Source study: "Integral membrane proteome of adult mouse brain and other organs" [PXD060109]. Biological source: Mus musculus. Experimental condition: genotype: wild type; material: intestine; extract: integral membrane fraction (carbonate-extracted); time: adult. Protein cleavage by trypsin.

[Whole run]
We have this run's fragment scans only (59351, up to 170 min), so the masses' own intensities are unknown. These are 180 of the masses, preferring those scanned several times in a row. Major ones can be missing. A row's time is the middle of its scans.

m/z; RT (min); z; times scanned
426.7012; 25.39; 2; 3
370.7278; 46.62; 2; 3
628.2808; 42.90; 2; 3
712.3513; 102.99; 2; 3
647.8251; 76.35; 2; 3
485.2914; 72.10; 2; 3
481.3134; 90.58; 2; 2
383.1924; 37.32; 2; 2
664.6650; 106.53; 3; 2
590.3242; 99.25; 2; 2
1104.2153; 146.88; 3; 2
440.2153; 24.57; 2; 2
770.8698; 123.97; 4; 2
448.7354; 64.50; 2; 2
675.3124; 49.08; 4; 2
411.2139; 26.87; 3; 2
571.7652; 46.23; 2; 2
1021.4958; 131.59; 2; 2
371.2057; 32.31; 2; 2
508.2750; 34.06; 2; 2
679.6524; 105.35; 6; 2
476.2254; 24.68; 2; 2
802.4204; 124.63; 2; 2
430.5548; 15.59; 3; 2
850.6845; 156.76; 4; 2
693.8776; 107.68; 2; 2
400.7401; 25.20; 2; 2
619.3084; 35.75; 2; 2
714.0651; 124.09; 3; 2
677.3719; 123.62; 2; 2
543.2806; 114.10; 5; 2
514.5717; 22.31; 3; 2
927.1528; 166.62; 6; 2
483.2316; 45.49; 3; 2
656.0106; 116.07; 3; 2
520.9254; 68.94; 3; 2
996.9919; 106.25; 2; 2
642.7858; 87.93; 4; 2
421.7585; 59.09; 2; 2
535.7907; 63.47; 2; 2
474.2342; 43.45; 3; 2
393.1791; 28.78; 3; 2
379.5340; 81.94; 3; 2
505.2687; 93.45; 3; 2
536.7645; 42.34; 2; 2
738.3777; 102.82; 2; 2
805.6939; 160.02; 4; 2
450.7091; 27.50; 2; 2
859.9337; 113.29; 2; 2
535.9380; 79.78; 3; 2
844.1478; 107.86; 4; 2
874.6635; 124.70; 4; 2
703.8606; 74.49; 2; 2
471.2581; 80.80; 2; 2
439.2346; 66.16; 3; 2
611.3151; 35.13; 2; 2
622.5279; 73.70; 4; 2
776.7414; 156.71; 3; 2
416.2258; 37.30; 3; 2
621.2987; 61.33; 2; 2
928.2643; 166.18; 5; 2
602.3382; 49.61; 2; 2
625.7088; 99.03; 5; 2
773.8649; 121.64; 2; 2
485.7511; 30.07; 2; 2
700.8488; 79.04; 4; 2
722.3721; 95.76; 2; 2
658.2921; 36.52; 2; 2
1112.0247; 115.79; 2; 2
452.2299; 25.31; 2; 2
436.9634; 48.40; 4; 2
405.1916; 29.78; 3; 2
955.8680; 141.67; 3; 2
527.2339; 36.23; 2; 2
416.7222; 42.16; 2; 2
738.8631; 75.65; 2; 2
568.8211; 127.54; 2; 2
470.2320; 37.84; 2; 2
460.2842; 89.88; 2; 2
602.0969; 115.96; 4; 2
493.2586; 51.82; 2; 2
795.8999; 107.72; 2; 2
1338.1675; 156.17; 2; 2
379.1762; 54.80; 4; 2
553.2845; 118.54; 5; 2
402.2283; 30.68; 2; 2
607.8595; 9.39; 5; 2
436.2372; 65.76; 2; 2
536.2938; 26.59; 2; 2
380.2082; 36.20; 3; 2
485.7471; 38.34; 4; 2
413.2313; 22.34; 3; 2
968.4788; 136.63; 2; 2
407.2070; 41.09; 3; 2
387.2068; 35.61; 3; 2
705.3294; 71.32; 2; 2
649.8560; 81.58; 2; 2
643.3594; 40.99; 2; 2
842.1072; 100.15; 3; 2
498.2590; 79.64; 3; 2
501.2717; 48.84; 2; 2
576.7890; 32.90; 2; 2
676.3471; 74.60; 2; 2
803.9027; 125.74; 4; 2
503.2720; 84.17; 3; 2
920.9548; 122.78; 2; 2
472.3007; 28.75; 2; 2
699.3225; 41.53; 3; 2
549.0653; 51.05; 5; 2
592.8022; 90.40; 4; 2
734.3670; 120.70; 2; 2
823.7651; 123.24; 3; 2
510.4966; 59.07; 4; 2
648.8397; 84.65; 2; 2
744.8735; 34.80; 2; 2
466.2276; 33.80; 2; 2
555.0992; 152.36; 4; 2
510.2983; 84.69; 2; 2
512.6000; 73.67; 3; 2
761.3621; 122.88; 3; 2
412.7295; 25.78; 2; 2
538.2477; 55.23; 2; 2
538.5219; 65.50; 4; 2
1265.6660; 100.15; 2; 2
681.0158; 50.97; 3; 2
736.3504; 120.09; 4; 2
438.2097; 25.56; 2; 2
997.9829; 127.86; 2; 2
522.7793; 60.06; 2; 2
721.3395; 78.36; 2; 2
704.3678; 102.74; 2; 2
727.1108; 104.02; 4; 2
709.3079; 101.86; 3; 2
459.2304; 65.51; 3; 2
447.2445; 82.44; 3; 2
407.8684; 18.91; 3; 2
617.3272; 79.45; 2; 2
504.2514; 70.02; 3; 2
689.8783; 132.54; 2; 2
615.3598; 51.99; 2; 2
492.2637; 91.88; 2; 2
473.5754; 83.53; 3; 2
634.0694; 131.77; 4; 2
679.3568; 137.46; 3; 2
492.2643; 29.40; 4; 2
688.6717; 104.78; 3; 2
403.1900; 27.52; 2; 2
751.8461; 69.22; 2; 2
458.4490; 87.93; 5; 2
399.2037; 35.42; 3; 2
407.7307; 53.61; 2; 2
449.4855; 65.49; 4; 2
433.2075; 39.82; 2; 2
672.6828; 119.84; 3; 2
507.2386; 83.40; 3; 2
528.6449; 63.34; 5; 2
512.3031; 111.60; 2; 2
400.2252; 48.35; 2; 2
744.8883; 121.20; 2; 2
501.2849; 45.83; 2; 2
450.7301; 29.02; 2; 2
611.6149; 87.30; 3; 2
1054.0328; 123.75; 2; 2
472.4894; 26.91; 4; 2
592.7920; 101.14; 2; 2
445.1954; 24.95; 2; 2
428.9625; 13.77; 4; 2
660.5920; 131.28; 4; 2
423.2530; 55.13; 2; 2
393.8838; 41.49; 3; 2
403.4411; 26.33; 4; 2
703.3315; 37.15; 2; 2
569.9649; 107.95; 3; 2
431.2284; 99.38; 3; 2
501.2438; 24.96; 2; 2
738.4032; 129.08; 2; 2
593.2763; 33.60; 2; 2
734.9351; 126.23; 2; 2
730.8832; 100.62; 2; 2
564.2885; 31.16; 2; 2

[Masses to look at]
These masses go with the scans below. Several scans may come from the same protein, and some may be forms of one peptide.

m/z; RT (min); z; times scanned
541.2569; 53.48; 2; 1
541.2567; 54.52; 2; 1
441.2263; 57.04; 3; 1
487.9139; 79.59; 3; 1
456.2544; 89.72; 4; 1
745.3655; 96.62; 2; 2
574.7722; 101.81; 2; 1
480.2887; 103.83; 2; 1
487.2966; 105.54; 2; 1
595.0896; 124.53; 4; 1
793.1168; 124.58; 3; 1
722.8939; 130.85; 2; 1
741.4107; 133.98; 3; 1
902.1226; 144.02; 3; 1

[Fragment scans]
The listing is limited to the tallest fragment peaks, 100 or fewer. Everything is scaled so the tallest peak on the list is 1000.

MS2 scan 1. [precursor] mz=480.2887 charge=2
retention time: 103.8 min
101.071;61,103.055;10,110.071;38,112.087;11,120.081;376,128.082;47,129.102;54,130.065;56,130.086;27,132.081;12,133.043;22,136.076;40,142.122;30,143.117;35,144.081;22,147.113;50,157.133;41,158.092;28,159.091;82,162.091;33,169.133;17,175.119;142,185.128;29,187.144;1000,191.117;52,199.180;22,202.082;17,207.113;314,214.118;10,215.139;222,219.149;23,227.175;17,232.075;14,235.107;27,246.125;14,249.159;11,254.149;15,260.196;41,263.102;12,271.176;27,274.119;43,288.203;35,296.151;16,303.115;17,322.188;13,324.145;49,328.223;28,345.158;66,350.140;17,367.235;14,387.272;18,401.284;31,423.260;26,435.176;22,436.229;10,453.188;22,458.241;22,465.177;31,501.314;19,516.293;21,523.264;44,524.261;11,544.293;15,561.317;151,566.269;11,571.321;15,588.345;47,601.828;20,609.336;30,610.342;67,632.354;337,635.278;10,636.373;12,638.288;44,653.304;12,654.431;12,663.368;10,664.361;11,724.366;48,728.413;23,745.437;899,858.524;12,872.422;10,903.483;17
Assignments: 175.119 is y1 +R; 288.203 is y2 +L; 401.284 is y3 +I; 561.317 is y4 +C[+57.0215]; 632.354 is y5 +A; 745.437 is y6 +L; 858.524 is y7 +I; 215.139 is b2 +TI; 328.223 is b3 +L; 158.092 is y1-NH3; 271.176 is y2-NH3; 544.293 is y4-NH3; 728.413 is y6-NH3; 187.144 is a2; 157.133 is internal LA-CO; 185.128 is internal LA; 199.180 is internal IL-CO; 227.175 is internal IL; 232.075 is internal AC[+57.0215]; 246.125 is internal C[+57.0215]I-CO; 274.119 is internal C[+57.0215]I; 345.158 is internal LAC[+57.0215]; 458.241 is internal ILAC[+57.0215]; 112.087 is immonium R-NH3; 133.043 is immonium C(cam)
Candidate: TILAC[+57.0215]ILR
Confidence in the match: almost certain
From: Cytochrome P450 4V2 (Cyp4v2, Q9DBW0)

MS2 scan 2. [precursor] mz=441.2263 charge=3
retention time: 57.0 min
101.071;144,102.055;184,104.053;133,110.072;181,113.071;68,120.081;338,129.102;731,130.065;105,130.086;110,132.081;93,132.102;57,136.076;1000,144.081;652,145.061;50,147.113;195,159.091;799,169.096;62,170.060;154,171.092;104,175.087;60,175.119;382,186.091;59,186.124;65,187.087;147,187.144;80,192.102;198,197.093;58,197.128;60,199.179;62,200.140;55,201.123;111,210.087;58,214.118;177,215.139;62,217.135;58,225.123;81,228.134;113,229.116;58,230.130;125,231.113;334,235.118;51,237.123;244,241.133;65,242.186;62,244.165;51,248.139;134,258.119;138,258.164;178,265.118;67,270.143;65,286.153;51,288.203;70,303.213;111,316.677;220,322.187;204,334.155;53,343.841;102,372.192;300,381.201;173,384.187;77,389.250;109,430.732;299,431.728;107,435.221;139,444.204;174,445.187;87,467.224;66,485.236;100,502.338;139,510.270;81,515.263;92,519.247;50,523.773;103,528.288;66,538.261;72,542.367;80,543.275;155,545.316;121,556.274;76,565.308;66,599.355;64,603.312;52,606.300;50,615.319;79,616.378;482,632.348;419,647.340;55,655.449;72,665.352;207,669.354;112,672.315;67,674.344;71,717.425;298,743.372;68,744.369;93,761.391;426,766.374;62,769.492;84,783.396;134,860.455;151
Assignments: 175.119 is y1 +R; 303.213 is y2 +K; 545.316 is y4 +NQ; 632.348 is y5 +S; 316.677 is y5²⁺; 761.391 is y6 +E; 381.201 is y6²⁺; 860.455 is y7 +V; 430.732 is y7²⁺; 523.773 is y8²⁺ +W; 528.288 is y4-NH3; 615.319 is y5-NH3; 743.372 is y6-H2O; 744.369 is y6-NH3; 372.192 is y6-H2O²⁺; 515.263 is y8-NH3²⁺; 444.204 is b3-H2O; 445.187 is b3-NH3; 543.275 is b4-H2O; 672.315 is b5-H2O; 101.071 is a1; 248.139 is a2; 435.221 is precursor-H2O³⁺; 102.055 is immonium E; 120.081 is immonium F; 159.091 is immonium W
Candidate: QFWVESNQKR
Confidence in the match: almost certain
From: Cytochrome P450 4V2 (Cyp4v2, Q9DBW0)
Another precursor seems to contribute: YTNLTLR [z=2] - 265.118 is b2; 288.203 is y2; 389.250 is y3; 502.338 is y4; 616.378 is y5; 717.425 is y6

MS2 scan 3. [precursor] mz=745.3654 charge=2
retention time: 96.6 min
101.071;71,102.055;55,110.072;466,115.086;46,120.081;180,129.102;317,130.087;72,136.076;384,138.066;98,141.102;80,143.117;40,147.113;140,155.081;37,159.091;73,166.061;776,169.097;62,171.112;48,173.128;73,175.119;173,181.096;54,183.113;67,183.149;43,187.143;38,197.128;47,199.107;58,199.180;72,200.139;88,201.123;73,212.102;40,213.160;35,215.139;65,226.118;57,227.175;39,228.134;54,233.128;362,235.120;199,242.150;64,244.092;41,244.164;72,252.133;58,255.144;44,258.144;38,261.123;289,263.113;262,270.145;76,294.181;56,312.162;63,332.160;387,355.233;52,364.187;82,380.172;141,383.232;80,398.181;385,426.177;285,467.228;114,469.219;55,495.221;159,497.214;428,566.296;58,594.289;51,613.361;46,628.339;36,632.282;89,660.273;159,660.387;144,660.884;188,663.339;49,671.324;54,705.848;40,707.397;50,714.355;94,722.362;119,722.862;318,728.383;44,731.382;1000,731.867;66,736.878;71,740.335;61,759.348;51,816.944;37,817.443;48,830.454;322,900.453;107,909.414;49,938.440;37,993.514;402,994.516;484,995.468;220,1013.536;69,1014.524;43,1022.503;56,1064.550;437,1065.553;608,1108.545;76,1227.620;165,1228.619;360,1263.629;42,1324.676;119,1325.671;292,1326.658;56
Assignments: 175.119 is y1 +R; 731.382 is y7; 830.454 is y8 +V; 993.514 is y9 +Y; 1064.550 is y10 +A; 1227.620 is y11 +Y; 1324.676 is y12 +P; 166.061 is b1 +[+27.9949]-H; 263.113 is b2 +P; 426.177 is b3 +Y; 497.214 is b4 +A; 660.273 is b5 +Y; 759.348 is b6 +V; 255.144 is y2-NH3; 714.355 is y7-NH3; 138.066 is a1; 235.120 is a2; 398.181 is a3; 469.219 is a4; 632.282 is a5; 155.081 is internal GP; 197.128 is internal VP; 226.118 is internal AGP; 233.128 is internal PY-CO; 261.123 is internal PY; 332.160 is internal PYA; 495.221 is internal PYAY; 594.289 is internal PYAYV; 110.072 is immonium H; 120.081 is immonium F; 136.076 is immonium Y; 994.516 is y9 iso1
Candidate: [+27.9949]-HPYAYVPFSAGPR
Confidence in the match: highly likely
From: Cytochrome P450 4V2 (Cyp4v2, Q9DBW0)

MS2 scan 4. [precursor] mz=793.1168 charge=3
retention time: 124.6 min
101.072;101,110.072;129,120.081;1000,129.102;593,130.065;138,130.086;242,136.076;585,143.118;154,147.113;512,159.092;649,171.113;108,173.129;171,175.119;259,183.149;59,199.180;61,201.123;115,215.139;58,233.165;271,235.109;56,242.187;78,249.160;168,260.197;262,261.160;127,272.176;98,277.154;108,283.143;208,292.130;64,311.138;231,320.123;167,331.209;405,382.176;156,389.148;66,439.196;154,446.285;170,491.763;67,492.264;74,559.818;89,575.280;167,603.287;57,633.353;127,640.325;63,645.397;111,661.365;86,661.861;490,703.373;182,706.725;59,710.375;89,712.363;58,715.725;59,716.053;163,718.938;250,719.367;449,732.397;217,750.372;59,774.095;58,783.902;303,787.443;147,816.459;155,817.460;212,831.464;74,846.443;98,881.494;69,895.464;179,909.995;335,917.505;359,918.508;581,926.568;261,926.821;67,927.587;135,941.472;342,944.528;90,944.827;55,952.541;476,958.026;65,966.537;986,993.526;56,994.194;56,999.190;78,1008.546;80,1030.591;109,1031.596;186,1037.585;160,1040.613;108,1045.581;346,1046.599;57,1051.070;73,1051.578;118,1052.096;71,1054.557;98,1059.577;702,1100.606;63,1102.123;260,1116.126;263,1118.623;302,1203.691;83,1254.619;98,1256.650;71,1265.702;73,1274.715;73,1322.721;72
Assignments: 147.113 is y1 +K; 260.197 is y2 +I; 446.285 is y3 +W; 718.938 is y12²⁺; 1046.599 is y19²⁺; 941.472 is b9; 1054.557 is b10 +L; 881.494 is b16²⁺; 909.995 is b17²⁺ +G; 966.537 is b18²⁺ +I; 1059.577 is b19²⁺ +W; 1116.126 is b20²⁺ +I; 129.102 is y1-H2O; 130.086 is y1-NH3; 242.187 is y2-H2O; 1037.585 is y19-H2O²⁺; 1102.123 is y20-H2O²⁺; 958.026 is b18-NH3²⁺; 1051.070 is b19-NH3²⁺; 787.443 is precursor-NH3³⁺; 159.092 is immonium W; 1051.578 is b19-NH3²⁺ iso1
Candidate: REELGLAGDLILRPNNGIWIK
Confidence in the match: highly likely
From: Cytochrome P450 4V2 (Cyp4v2, Q9DBW0)

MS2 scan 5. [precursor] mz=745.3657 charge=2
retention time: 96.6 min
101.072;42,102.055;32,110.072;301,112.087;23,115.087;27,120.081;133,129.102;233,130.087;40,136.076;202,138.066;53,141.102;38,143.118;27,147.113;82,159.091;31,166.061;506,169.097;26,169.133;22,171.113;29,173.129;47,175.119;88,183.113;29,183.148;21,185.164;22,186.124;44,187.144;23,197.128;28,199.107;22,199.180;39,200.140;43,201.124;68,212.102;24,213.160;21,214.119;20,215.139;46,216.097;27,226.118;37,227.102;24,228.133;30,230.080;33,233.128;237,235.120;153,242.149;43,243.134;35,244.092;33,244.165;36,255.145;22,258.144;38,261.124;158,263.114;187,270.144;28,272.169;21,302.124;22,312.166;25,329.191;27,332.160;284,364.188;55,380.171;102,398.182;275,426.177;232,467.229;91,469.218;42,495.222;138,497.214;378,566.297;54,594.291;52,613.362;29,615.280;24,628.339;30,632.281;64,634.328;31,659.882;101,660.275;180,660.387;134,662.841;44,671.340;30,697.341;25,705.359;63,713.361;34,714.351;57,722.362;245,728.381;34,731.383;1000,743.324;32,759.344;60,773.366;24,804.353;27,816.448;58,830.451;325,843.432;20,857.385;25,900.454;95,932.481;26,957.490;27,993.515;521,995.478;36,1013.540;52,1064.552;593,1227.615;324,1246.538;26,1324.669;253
The same precursor as scan 3 and at about the same time. The peaks in common include that scan's b6, y1, y7, y8, y9, y10, y11 and y12.
Assignments: 175.119 is y1 +R; 272.169 is y2 +P; 329.191 is y3 +G; 634.328 is y6 +FSA; 731.383 is y7 +P; 830.451 is y8 +V; 993.515 is y9 +Y; 1064.552 is y10 +A; 1227.615 is y11 +Y; 1324.669 is y12 +P; 662.841 is y12²⁺; 166.061 is b1 +[+27.9949]-H; 263.114 is b2 +P; 426.177 is b3 +Y; 497.214 is b4 +A; 660.275 is b5 +Y; 759.344 is b6 +V; 255.145 is y2-NH3; 312.166 is y3-NH3; 714.351 is y7-NH3; 138.066 is a1; 235.120 is a2; 398.182 is a3; 469.218 is a4; 632.281 is a5; 169.133 is internal VP-CO; 197.128 is internal VP; 216.097 is internal SAG; 226.118 is internal AGP; 233.128 is internal PY-CO; 261.124 is internal PY; 332.160 is internal PYA; 495.222 is internal PYAY; 594.291 is internal PYAYV; 110.072 is immonium H; 112.087 is immonium R-NH3; 120.081 is immonium F; 136.076 is immonium Y
Candidate: [+27.9949]-HPYAYVPFSAGPR
Confidence in the match: highly likely
From: Cytochrome P450 4V2 (Cyp4v2, Q9DBW0)

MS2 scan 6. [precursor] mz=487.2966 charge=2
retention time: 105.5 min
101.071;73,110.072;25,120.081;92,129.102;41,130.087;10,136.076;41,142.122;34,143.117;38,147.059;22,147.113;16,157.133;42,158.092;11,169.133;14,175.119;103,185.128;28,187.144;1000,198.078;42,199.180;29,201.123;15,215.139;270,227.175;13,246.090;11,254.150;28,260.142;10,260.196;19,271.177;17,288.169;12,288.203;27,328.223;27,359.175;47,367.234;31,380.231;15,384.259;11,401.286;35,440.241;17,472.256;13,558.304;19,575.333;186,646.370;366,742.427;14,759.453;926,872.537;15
Relative to scan 1, this peptide measures about 14.02 Da heavier. Recurring here: scan 1's b2, b3, y1, y2 and y3. Moved by the same mass: scan 1's y4 to 575.333, y5 to 646.370, y6 to 759.453, y7 to 872.537.
Assignments: 175.119 is y1 +R; 288.203 is y2 +L; 401.286 is y3 +I; 575.333 is y4 +C[+71.0371]; 288.169 is y4²⁺; 646.370 is y5 +A; 759.453 is y6 +L; 380.231 is y6²⁺; 872.537 is y7 +I; 215.139 is b2 +TI; 328.223 is b3 +L; 158.092 is y1-NH3; 271.177 is y2-NH3; 384.259 is y3-NH3; 558.304 is y4-NH3; 742.427 is y6-NH3; 187.144 is a2; 157.133 is internal LA-CO; 185.128 is internal LA; 199.180 is internal IL-CO; 227.175 is internal IL; 246.090 is internal AC[+71.0371]; 359.175 is internal LAC[+71.0371]; 472.256 is internal ILAC[+71.0371]
Candidate: TILAC[+71.0371]ILR
Confidence in the match: highly likely
From: Cytochrome P450 4V2 (Cyp4v2, Q9DBW0)

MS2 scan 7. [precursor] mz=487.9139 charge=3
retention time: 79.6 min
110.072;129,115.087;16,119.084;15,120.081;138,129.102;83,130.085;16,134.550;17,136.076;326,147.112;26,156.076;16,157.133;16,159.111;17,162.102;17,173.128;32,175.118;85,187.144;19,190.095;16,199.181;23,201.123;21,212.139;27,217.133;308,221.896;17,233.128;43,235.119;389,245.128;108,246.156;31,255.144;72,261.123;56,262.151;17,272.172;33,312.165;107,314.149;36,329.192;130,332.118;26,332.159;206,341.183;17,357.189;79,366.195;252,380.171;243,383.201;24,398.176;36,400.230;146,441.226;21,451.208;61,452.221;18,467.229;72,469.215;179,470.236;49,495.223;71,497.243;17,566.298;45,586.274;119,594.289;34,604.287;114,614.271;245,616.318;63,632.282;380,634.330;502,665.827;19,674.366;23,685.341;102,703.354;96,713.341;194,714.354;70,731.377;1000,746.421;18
Compared with scan 3, the neutral mass is about 28.00 Da lighter. Shared peaks include scan 3's y1 and y7. Shifted by that mass: that scan's b2 to 235.119, b4 to 469.215, b5 to 632.282.
Assignments: 175.118 is y1 +R; 272.172 is y2 +P; 329.192 is y3 +G; 400.230 is y4 +A; 634.330 is y6 +FS; 731.377 is y7 +P; 366.195 is y7²⁺; 235.119 is b2 +HP; 469.215 is b4 +YA; 632.282 is b5 +Y; 255.144 is y2-NH3; 312.165 is y3-NH3; 383.201 is y4-NH3; 470.236 is y5-NH3; 616.318 is y6-H2O; 714.354 is y7-NH3; 357.189 is y7-H2O²⁺; 380.171 is b3-H2O; 451.208 is b4-H2O; 614.271 is b5-H2O; 713.341 is b6-H2O; 441.226 is a4; 604.287 is a5; 217.133 is internal PF-CO; 233.128 is internal PY-CO; 245.128 is internal PF; 261.123 is internal PY; 332.159 is internal PYA; 495.223 is internal PYAY; 594.289 is internal PYAYV; 110.072 is immonium H; 120.081 is immonium F; 136.076 is immonium Y
Candidate: HPYAYVPFSAGPR
Confidence in the match: almost certain
From: Cytochrome P450 4V2 (Cyp4v2, Q9DBW0)

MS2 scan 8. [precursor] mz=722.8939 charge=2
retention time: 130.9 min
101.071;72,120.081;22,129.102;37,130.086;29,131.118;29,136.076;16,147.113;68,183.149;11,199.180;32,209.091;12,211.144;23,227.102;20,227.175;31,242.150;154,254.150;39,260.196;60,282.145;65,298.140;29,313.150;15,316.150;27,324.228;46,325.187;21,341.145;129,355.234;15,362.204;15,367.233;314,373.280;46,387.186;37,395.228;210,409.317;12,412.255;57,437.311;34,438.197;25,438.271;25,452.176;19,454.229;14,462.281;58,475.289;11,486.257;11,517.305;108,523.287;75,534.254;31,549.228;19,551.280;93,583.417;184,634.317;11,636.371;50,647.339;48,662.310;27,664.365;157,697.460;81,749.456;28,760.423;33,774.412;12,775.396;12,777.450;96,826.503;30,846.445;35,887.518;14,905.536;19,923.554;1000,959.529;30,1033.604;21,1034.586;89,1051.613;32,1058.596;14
Assignments: 147.113 is y1 +K; 362.204 is y3 +QS; 475.289 is y4 +I; 846.445 is y7 +GQW; 959.529 is y8 +L; 1058.596 is y9 +V; 316.150 is b3 +DSL; 387.186 is b4 +A; 486.257 is b5 +V; 129.102 is y1-H2O; 130.086 is y1-NH3; 298.140 is b3-H2O; 101.071 is immonium Q
Candidate: DSLAVLGQWIQSK
Confidence in the match: highly likely
From: Metalloendopeptidase OMA1, mitochondrial (Oma1, Q9D8H7)

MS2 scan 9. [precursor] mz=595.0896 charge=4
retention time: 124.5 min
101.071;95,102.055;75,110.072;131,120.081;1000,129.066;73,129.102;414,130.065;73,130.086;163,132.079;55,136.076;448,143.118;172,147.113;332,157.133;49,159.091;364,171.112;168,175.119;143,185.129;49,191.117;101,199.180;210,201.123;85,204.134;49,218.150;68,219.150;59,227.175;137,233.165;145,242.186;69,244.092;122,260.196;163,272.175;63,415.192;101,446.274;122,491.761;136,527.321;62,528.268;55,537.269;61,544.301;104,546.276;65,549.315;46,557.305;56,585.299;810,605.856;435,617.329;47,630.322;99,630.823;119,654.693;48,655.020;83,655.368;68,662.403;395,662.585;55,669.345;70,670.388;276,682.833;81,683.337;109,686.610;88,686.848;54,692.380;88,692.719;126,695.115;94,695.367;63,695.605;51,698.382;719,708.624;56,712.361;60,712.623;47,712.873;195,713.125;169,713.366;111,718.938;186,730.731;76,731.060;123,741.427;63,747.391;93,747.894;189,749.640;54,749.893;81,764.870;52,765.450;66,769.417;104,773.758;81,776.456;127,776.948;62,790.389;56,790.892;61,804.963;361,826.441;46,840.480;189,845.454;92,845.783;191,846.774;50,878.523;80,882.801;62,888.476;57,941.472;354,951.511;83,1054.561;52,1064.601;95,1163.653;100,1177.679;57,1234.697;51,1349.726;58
Same neutral mass as scan 4, at another charge and at about the same time. The peaks in common include scan 4's b9, b10, y1, y2, y3 and y12²⁺.
Assignments: 147.113 is y1 +K; 260.196 is y2 +I; 446.274 is y3 +W; 549.315 is y9²⁺; 605.856 is y10²⁺ +L; 662.403 is y11²⁺ +I; 718.938 is y12²⁺ +L; 776.456 is y13²⁺ +D; 804.963 is y14²⁺ +G; 840.480 is y15²⁺ +A; 415.192 is b3 +REE; 585.299 is b5 +LG; 698.382 is b6 +L; 769.417 is b7 +A; 826.441 is b8 +G; 941.472 is b9 +D; 1054.561 is b10 +L; 129.102 is y1-H2O; 130.086 is y1-NH3; 242.186 is y2-H2O; 557.305 is a5; 670.388 is a6; 741.427 is a7; 244.092 is internal AGD; 102.055 is immonium E; 159.091 is immonium W
Candidate: REELGLAGDLILRPNNGIWIK
Confidence in the match: almost certain
From: Cytochrome P450 4V2 (Cyp4v2, Q9DBW0)

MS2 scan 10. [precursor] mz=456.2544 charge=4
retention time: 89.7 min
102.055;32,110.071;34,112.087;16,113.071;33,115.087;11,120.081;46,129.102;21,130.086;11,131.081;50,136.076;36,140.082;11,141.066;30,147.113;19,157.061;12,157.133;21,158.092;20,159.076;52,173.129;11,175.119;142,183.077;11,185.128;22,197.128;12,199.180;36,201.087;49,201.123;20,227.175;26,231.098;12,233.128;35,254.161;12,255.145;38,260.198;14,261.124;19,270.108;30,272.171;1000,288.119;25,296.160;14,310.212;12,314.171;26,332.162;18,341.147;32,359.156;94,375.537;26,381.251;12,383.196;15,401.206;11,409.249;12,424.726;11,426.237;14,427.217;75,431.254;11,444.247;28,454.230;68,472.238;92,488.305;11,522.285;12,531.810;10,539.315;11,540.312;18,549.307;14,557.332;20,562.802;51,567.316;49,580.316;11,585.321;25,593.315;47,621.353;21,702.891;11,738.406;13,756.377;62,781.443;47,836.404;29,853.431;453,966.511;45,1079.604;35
Assignments: 175.119 is y1 +R; 272.171 is y2 +P; 562.802 is y9²⁺; 375.537 is y9³⁺; 159.076 is b2 +GT; 288.119 is b3 +E; 359.156 is b4 +A; 472.238 is b5 +I; 585.321 is b6 +I; 158.092 is y1-NH3; 254.161 is y2-H2O; 255.145 is y2-NH3; 141.066 is b2-H2O; 270.108 is b3-H2O; 341.147 is b4-H2O; 454.230 is b5-H2O; 567.316 is b6-H2O; 131.081 is a2; 444.247 is a5; 557.332 is a6; 157.133 is internal AI-CO; 183.077 is internal EA-H2O; 185.128 is internal AI; 199.180 is internal II-CO; 201.087 is internal EA; 227.175 is internal II; 231.098 is internal TE; 233.128 is internal PY-CO; 261.124 is internal PY; 296.160 is internal EAI-H2O; 314.171 is internal EAI; 332.162 is internal PYA; 738.406 is internal PYALHR; 102.055 is immonium E; 110.071 is immonium H; 112.087 is immonium R-NH3; 136.076 is immonium Y
Candidate: GTEAIIIPYALHRDPR
Confidence in the match: almost certain
From: Cytochrome P450 4V2 (Cyp4v2, Q9DBW0)

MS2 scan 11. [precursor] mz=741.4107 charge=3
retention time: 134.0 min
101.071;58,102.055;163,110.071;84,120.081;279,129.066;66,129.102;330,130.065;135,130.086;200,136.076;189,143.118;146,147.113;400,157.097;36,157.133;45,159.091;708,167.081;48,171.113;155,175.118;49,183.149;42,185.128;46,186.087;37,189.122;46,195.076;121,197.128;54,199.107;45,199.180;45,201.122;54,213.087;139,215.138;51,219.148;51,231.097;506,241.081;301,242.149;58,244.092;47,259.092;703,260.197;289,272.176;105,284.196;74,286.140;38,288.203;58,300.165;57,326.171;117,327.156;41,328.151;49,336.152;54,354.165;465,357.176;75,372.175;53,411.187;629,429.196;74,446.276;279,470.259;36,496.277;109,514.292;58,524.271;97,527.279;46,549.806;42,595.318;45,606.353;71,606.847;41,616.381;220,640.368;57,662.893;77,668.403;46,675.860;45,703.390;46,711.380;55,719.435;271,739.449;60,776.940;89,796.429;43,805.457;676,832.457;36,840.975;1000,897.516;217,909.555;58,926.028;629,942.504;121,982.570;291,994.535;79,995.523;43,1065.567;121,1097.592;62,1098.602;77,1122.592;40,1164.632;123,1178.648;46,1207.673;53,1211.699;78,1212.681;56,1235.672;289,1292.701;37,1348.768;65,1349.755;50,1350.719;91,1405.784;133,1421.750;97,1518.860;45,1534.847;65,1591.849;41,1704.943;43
Relative to scan 4, the neutral mass is about 155.12 Da lighter. Recurring here: scan 4's y1, y2 and y3.
Assignments: 147.113 is y1 +K; 260.197 is y2 +I; 446.276 is y3 +W; 616.381 is y5 +GI; 942.504 is y8 +PNN[+0.9840]; 1098.602 is y9 +R; 549.806 is y9²⁺; 606.353 is y10²⁺ +L; 662.893 is y11²⁺ +I; 719.435 is y12²⁺ +L; 776.940 is y13²⁺ +D; 805.457 is y14²⁺ +G; 840.975 is y15²⁺ +A; 897.516 is y16²⁺ +L; 926.028 is y17²⁺ +G; 982.570 is y18²⁺ +L; 259.092 is b2 +EE; 372.175 is b3 +L; 429.196 is b4 +G; 129.102 is y1-H2O; 130.086 is y1-NH3; 832.457 is y15-NH3²⁺; 241.081 is b2-H2O; 354.165 is b3-H2O; 411.187 is b4-H2O; 524.271 is b5-H2O; 102.055 is a1; 231.097 is a2; 101.071 is internal AG-CO; 129.066 is internal AG; 143.118 is internal LG-CO; 157.133 is internal LA-CO; 171.113 is internal LG; 185.128 is internal LA; 242.149 is internal GLA; 244.092 is internal AGD; 284.196 is internal LGL; 286.140 is internal GDL; 357.176 is internal LAGD; 159.091 is immonium W
Candidate: EELGLAGDLILRPNN[+0.9840]GIWIK
Confidence in the match: highly likely
Competing matches: EELGLAGDLILRPN[+0.9840]NGIWIK (less likely)
Too few site-determining ions to place the modification firmly.
From: Cytochrome P450 4V2 (Cyp4v2, Q9DBW0)

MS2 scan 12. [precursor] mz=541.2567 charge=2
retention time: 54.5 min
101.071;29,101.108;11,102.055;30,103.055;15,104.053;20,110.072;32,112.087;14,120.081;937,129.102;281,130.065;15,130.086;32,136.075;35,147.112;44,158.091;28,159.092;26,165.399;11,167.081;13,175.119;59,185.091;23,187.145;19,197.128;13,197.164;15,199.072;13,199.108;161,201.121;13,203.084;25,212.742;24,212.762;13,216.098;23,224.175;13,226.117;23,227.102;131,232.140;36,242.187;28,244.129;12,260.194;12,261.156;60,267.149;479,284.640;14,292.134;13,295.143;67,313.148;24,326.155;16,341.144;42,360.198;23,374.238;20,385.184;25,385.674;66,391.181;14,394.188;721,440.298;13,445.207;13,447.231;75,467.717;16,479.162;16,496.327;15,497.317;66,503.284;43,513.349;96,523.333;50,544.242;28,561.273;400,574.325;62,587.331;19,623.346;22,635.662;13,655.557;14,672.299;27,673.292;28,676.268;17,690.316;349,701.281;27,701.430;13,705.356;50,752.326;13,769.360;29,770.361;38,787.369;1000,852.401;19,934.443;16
Assignments: 175.119 is y1 +R; 232.140 is y2 +G; 360.198 is y3 +Q; 447.231 is y4 +S; 561.273 is y5 +N; 690.316 is y6 +E; 787.369 is y7 +P; 394.188 is y7²⁺; 934.443 is y8 +F; 467.717 is y8²⁺; 295.143 is b2 +FF; 158.091 is y1-NH3; 544.242 is y5-NH3; 672.299 is y6-H2O; 673.292 is y6-NH3; 769.360 is y7-H2O; 385.184 is y7-H2O²⁺; 385.674 is y7-NH3²⁺; 267.149 is a2; 199.108 is internal PE-CO; 216.098 is internal SQ; 227.102 is internal PE; 341.144 is internal PEN; 101.071 is immonium Q; 102.055 is immonium E; 112.087 is immonium R-NH3; 120.081 is immonium F
Candidate: FFPENSQGR
Confidence in the match: almost certain
From: Cytochrome P450 4V2 (Cyp4v2, Q9DBW0)

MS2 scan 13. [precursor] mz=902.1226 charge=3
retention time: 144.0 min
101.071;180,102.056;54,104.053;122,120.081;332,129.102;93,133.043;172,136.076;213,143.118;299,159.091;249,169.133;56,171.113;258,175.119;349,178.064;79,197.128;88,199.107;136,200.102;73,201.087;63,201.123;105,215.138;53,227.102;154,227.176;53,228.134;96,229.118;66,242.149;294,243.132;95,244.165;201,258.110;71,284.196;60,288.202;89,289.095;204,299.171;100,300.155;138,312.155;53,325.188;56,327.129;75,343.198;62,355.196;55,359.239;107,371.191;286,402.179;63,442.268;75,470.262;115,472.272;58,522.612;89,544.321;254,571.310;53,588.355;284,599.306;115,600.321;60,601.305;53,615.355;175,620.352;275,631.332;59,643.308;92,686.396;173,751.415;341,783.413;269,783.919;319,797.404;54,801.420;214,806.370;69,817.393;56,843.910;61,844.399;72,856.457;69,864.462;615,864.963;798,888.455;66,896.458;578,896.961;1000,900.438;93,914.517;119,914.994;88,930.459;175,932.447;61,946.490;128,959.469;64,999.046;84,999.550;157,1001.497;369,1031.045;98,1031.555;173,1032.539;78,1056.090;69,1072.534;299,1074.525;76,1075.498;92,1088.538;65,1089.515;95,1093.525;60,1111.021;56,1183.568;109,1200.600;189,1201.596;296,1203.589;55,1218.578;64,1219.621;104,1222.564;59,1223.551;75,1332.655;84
Assignments: 175.119 is y1 +R; 288.202 is y2 +L; 359.239 is y3 +A; 544.321 is y5 +GQ; 615.355 is y6 +A; 686.396 is y7 +A; 801.420 is y8 +D; 930.459 is y9 +E; 1001.497 is y10 +A; 1072.534 is y11 +A; 1200.600 is y12 +Q; 171.113 is b2 +AV; 300.155 is b3 +E; 371.191 is b4 +A; 643.308 is b7 +SNA; 806.370 is b8 +Y; 1093.525 is b11 +SSI; 783.413 is y8-H2O; 1183.568 is y12-NH3; 1075.498 is b11-H2O; 143.118 is a2; 343.198 is a4; 896.458 is precursor-NH3³⁺; 200.102 is internal AAG; 258.110 is internal DAA; 299.171 is internal QAV; 442.268 is internal SILQ; 101.071 is immonium Q; 102.056 is immonium E; 136.076 is immonium Y
Candidate: AVEASNAYSSILQAVQAAEDAAGQALR
Confidence in the match: almost certain
From: Laminin subunit alpha-5 (Lama5, Q61001)

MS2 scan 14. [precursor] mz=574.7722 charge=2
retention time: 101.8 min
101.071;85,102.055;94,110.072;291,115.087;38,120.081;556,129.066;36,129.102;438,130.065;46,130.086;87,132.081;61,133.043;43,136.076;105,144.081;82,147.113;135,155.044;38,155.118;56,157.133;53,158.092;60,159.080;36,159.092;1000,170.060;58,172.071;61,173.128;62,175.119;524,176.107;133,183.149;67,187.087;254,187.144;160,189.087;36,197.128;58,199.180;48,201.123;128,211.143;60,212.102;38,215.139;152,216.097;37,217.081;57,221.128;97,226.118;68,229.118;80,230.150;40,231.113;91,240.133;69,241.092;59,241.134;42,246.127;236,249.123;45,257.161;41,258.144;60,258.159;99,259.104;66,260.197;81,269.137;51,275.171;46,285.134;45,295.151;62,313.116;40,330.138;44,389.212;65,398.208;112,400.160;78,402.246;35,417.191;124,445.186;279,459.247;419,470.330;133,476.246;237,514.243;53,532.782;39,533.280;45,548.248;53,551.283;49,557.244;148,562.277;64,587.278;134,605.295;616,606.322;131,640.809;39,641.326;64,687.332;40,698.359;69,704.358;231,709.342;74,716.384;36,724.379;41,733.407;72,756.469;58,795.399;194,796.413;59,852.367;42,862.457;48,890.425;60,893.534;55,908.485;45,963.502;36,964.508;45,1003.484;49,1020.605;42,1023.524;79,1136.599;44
Assignments: 147.113 is y1 +K; 275.171 is y2 +Q; 389.212 is y3 +N; 476.246 is y4 +S; 605.295 is y5 +E; 704.358 is y6 +V; 890.425 is y7 +W; 259.104 is b2 +[-17.0265]-QF; 445.186 is b3 +W; 129.102 is y1-H2O; 130.086 is y1-NH3; 257.161 is y2-H2O; 258.144 is y2-NH3; 587.278 is y5-H2O; 687.332 is y6-NH3; 231.113 is a2; 417.191 is a3; 330.138 is internal SNQ; 101.071 is immonium Q; 102.055 is immonium E; 120.081 is immonium F; 159.092 is immonium W
Candidate: [-17.0265]-QFWVESNQK
Confidence in the match: almost certain
From: Cytochrome P450 4V2 (Cyp4v2, Q9DBW0)

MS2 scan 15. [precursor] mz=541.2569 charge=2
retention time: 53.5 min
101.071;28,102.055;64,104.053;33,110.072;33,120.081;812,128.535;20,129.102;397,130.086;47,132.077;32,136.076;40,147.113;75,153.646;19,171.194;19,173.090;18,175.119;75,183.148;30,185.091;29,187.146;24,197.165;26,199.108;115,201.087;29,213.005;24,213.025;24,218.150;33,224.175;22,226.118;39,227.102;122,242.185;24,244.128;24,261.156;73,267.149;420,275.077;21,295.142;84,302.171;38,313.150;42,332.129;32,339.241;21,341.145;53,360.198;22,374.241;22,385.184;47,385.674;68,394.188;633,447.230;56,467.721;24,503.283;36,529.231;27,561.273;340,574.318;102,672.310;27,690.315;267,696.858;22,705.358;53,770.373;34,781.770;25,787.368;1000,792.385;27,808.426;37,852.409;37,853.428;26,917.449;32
The same precursor as scan 12. Shared peaks include that scan's y1, y3, y4, y5, y6, y7, y7²⁺ and y8²⁺.
Assignments: 175.119 is y1 +R; 360.198 is y3 +QG; 447.230 is y4 +S; 561.273 is y5 +N; 690.315 is y6 +E; 787.368 is y7 +P; 394.188 is y7²⁺; 467.721 is y8²⁺ +F; 295.142 is b2 +FF; 672.310 is y6-H2O; 385.184 is y7-H2O²⁺; 385.674 is y7-NH3²⁺; 267.149 is a2; 199.108 is internal PE-CO; 227.102 is internal PE; 341.145 is internal PEN; 101.071 is immonium Q; 102.055 is immonium E; 120.081 is immonium F
Candidate: FFPENSQGR
Confidence in the match: almost certain
From: Cytochrome P450 4V2 (Cyp4v2, Q9DBW0)
Another precursor seems to contribute: KLPSQSEM[+15.9949]MAEINK [z=3] - 147.113 is y1; 242.185 is b2; 261.156 is y2; 339.241 is b3; 374.241 is y3; 503.283 is y4; 574.318 is y5; 705.358 is y6

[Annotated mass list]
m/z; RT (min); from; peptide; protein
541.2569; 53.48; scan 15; FFPENSQGR; Cyp4v2
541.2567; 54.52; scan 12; FFPENSQGR; Cyp4v2
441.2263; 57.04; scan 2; QFWVESNQKR; Cyp4v2
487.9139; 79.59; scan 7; HPYAYVPFSAGPR; Cyp4v2
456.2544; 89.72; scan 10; GTEAIIIPYALHRDPR; Cyp4v2
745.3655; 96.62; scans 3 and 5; [+27.9949]-HPYAYVPFSAGPR; Cyp4v2
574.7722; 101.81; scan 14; [-17.0265]-QFWVESNQK; Cyp4v2
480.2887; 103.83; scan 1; TILAC[+57.0215]ILR; Cyp4v2
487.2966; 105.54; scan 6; TILAC[+71.0371]ILR; Cyp4v2
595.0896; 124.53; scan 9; REELGLAGDLILRPNNGIWIK; Cyp4v2
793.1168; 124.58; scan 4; REELGLAGDLILRPNNGIWIK; Cyp4v2
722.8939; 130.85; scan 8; DSLAVLGQWIQSK; Oma1
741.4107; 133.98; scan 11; EELGLAGDLILRPNN[+0.9840]GIWIK (site uncertain); Cyp4v2
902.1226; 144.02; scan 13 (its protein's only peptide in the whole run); AVEASNAYSSILQAVQAAEDAAGQALR; Lama5 (rests on one peptide)

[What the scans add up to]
- Scans 1, 2, 3, 4, 5, 6, 7, 9, 10, 11, 12, 14 and 15: 8 peptides of Cytochrome P450 4V2 (Cyp4v2, Q9DBW0). These scans cover residues 416-431, 444-465 and 479-516 of its 525 residues.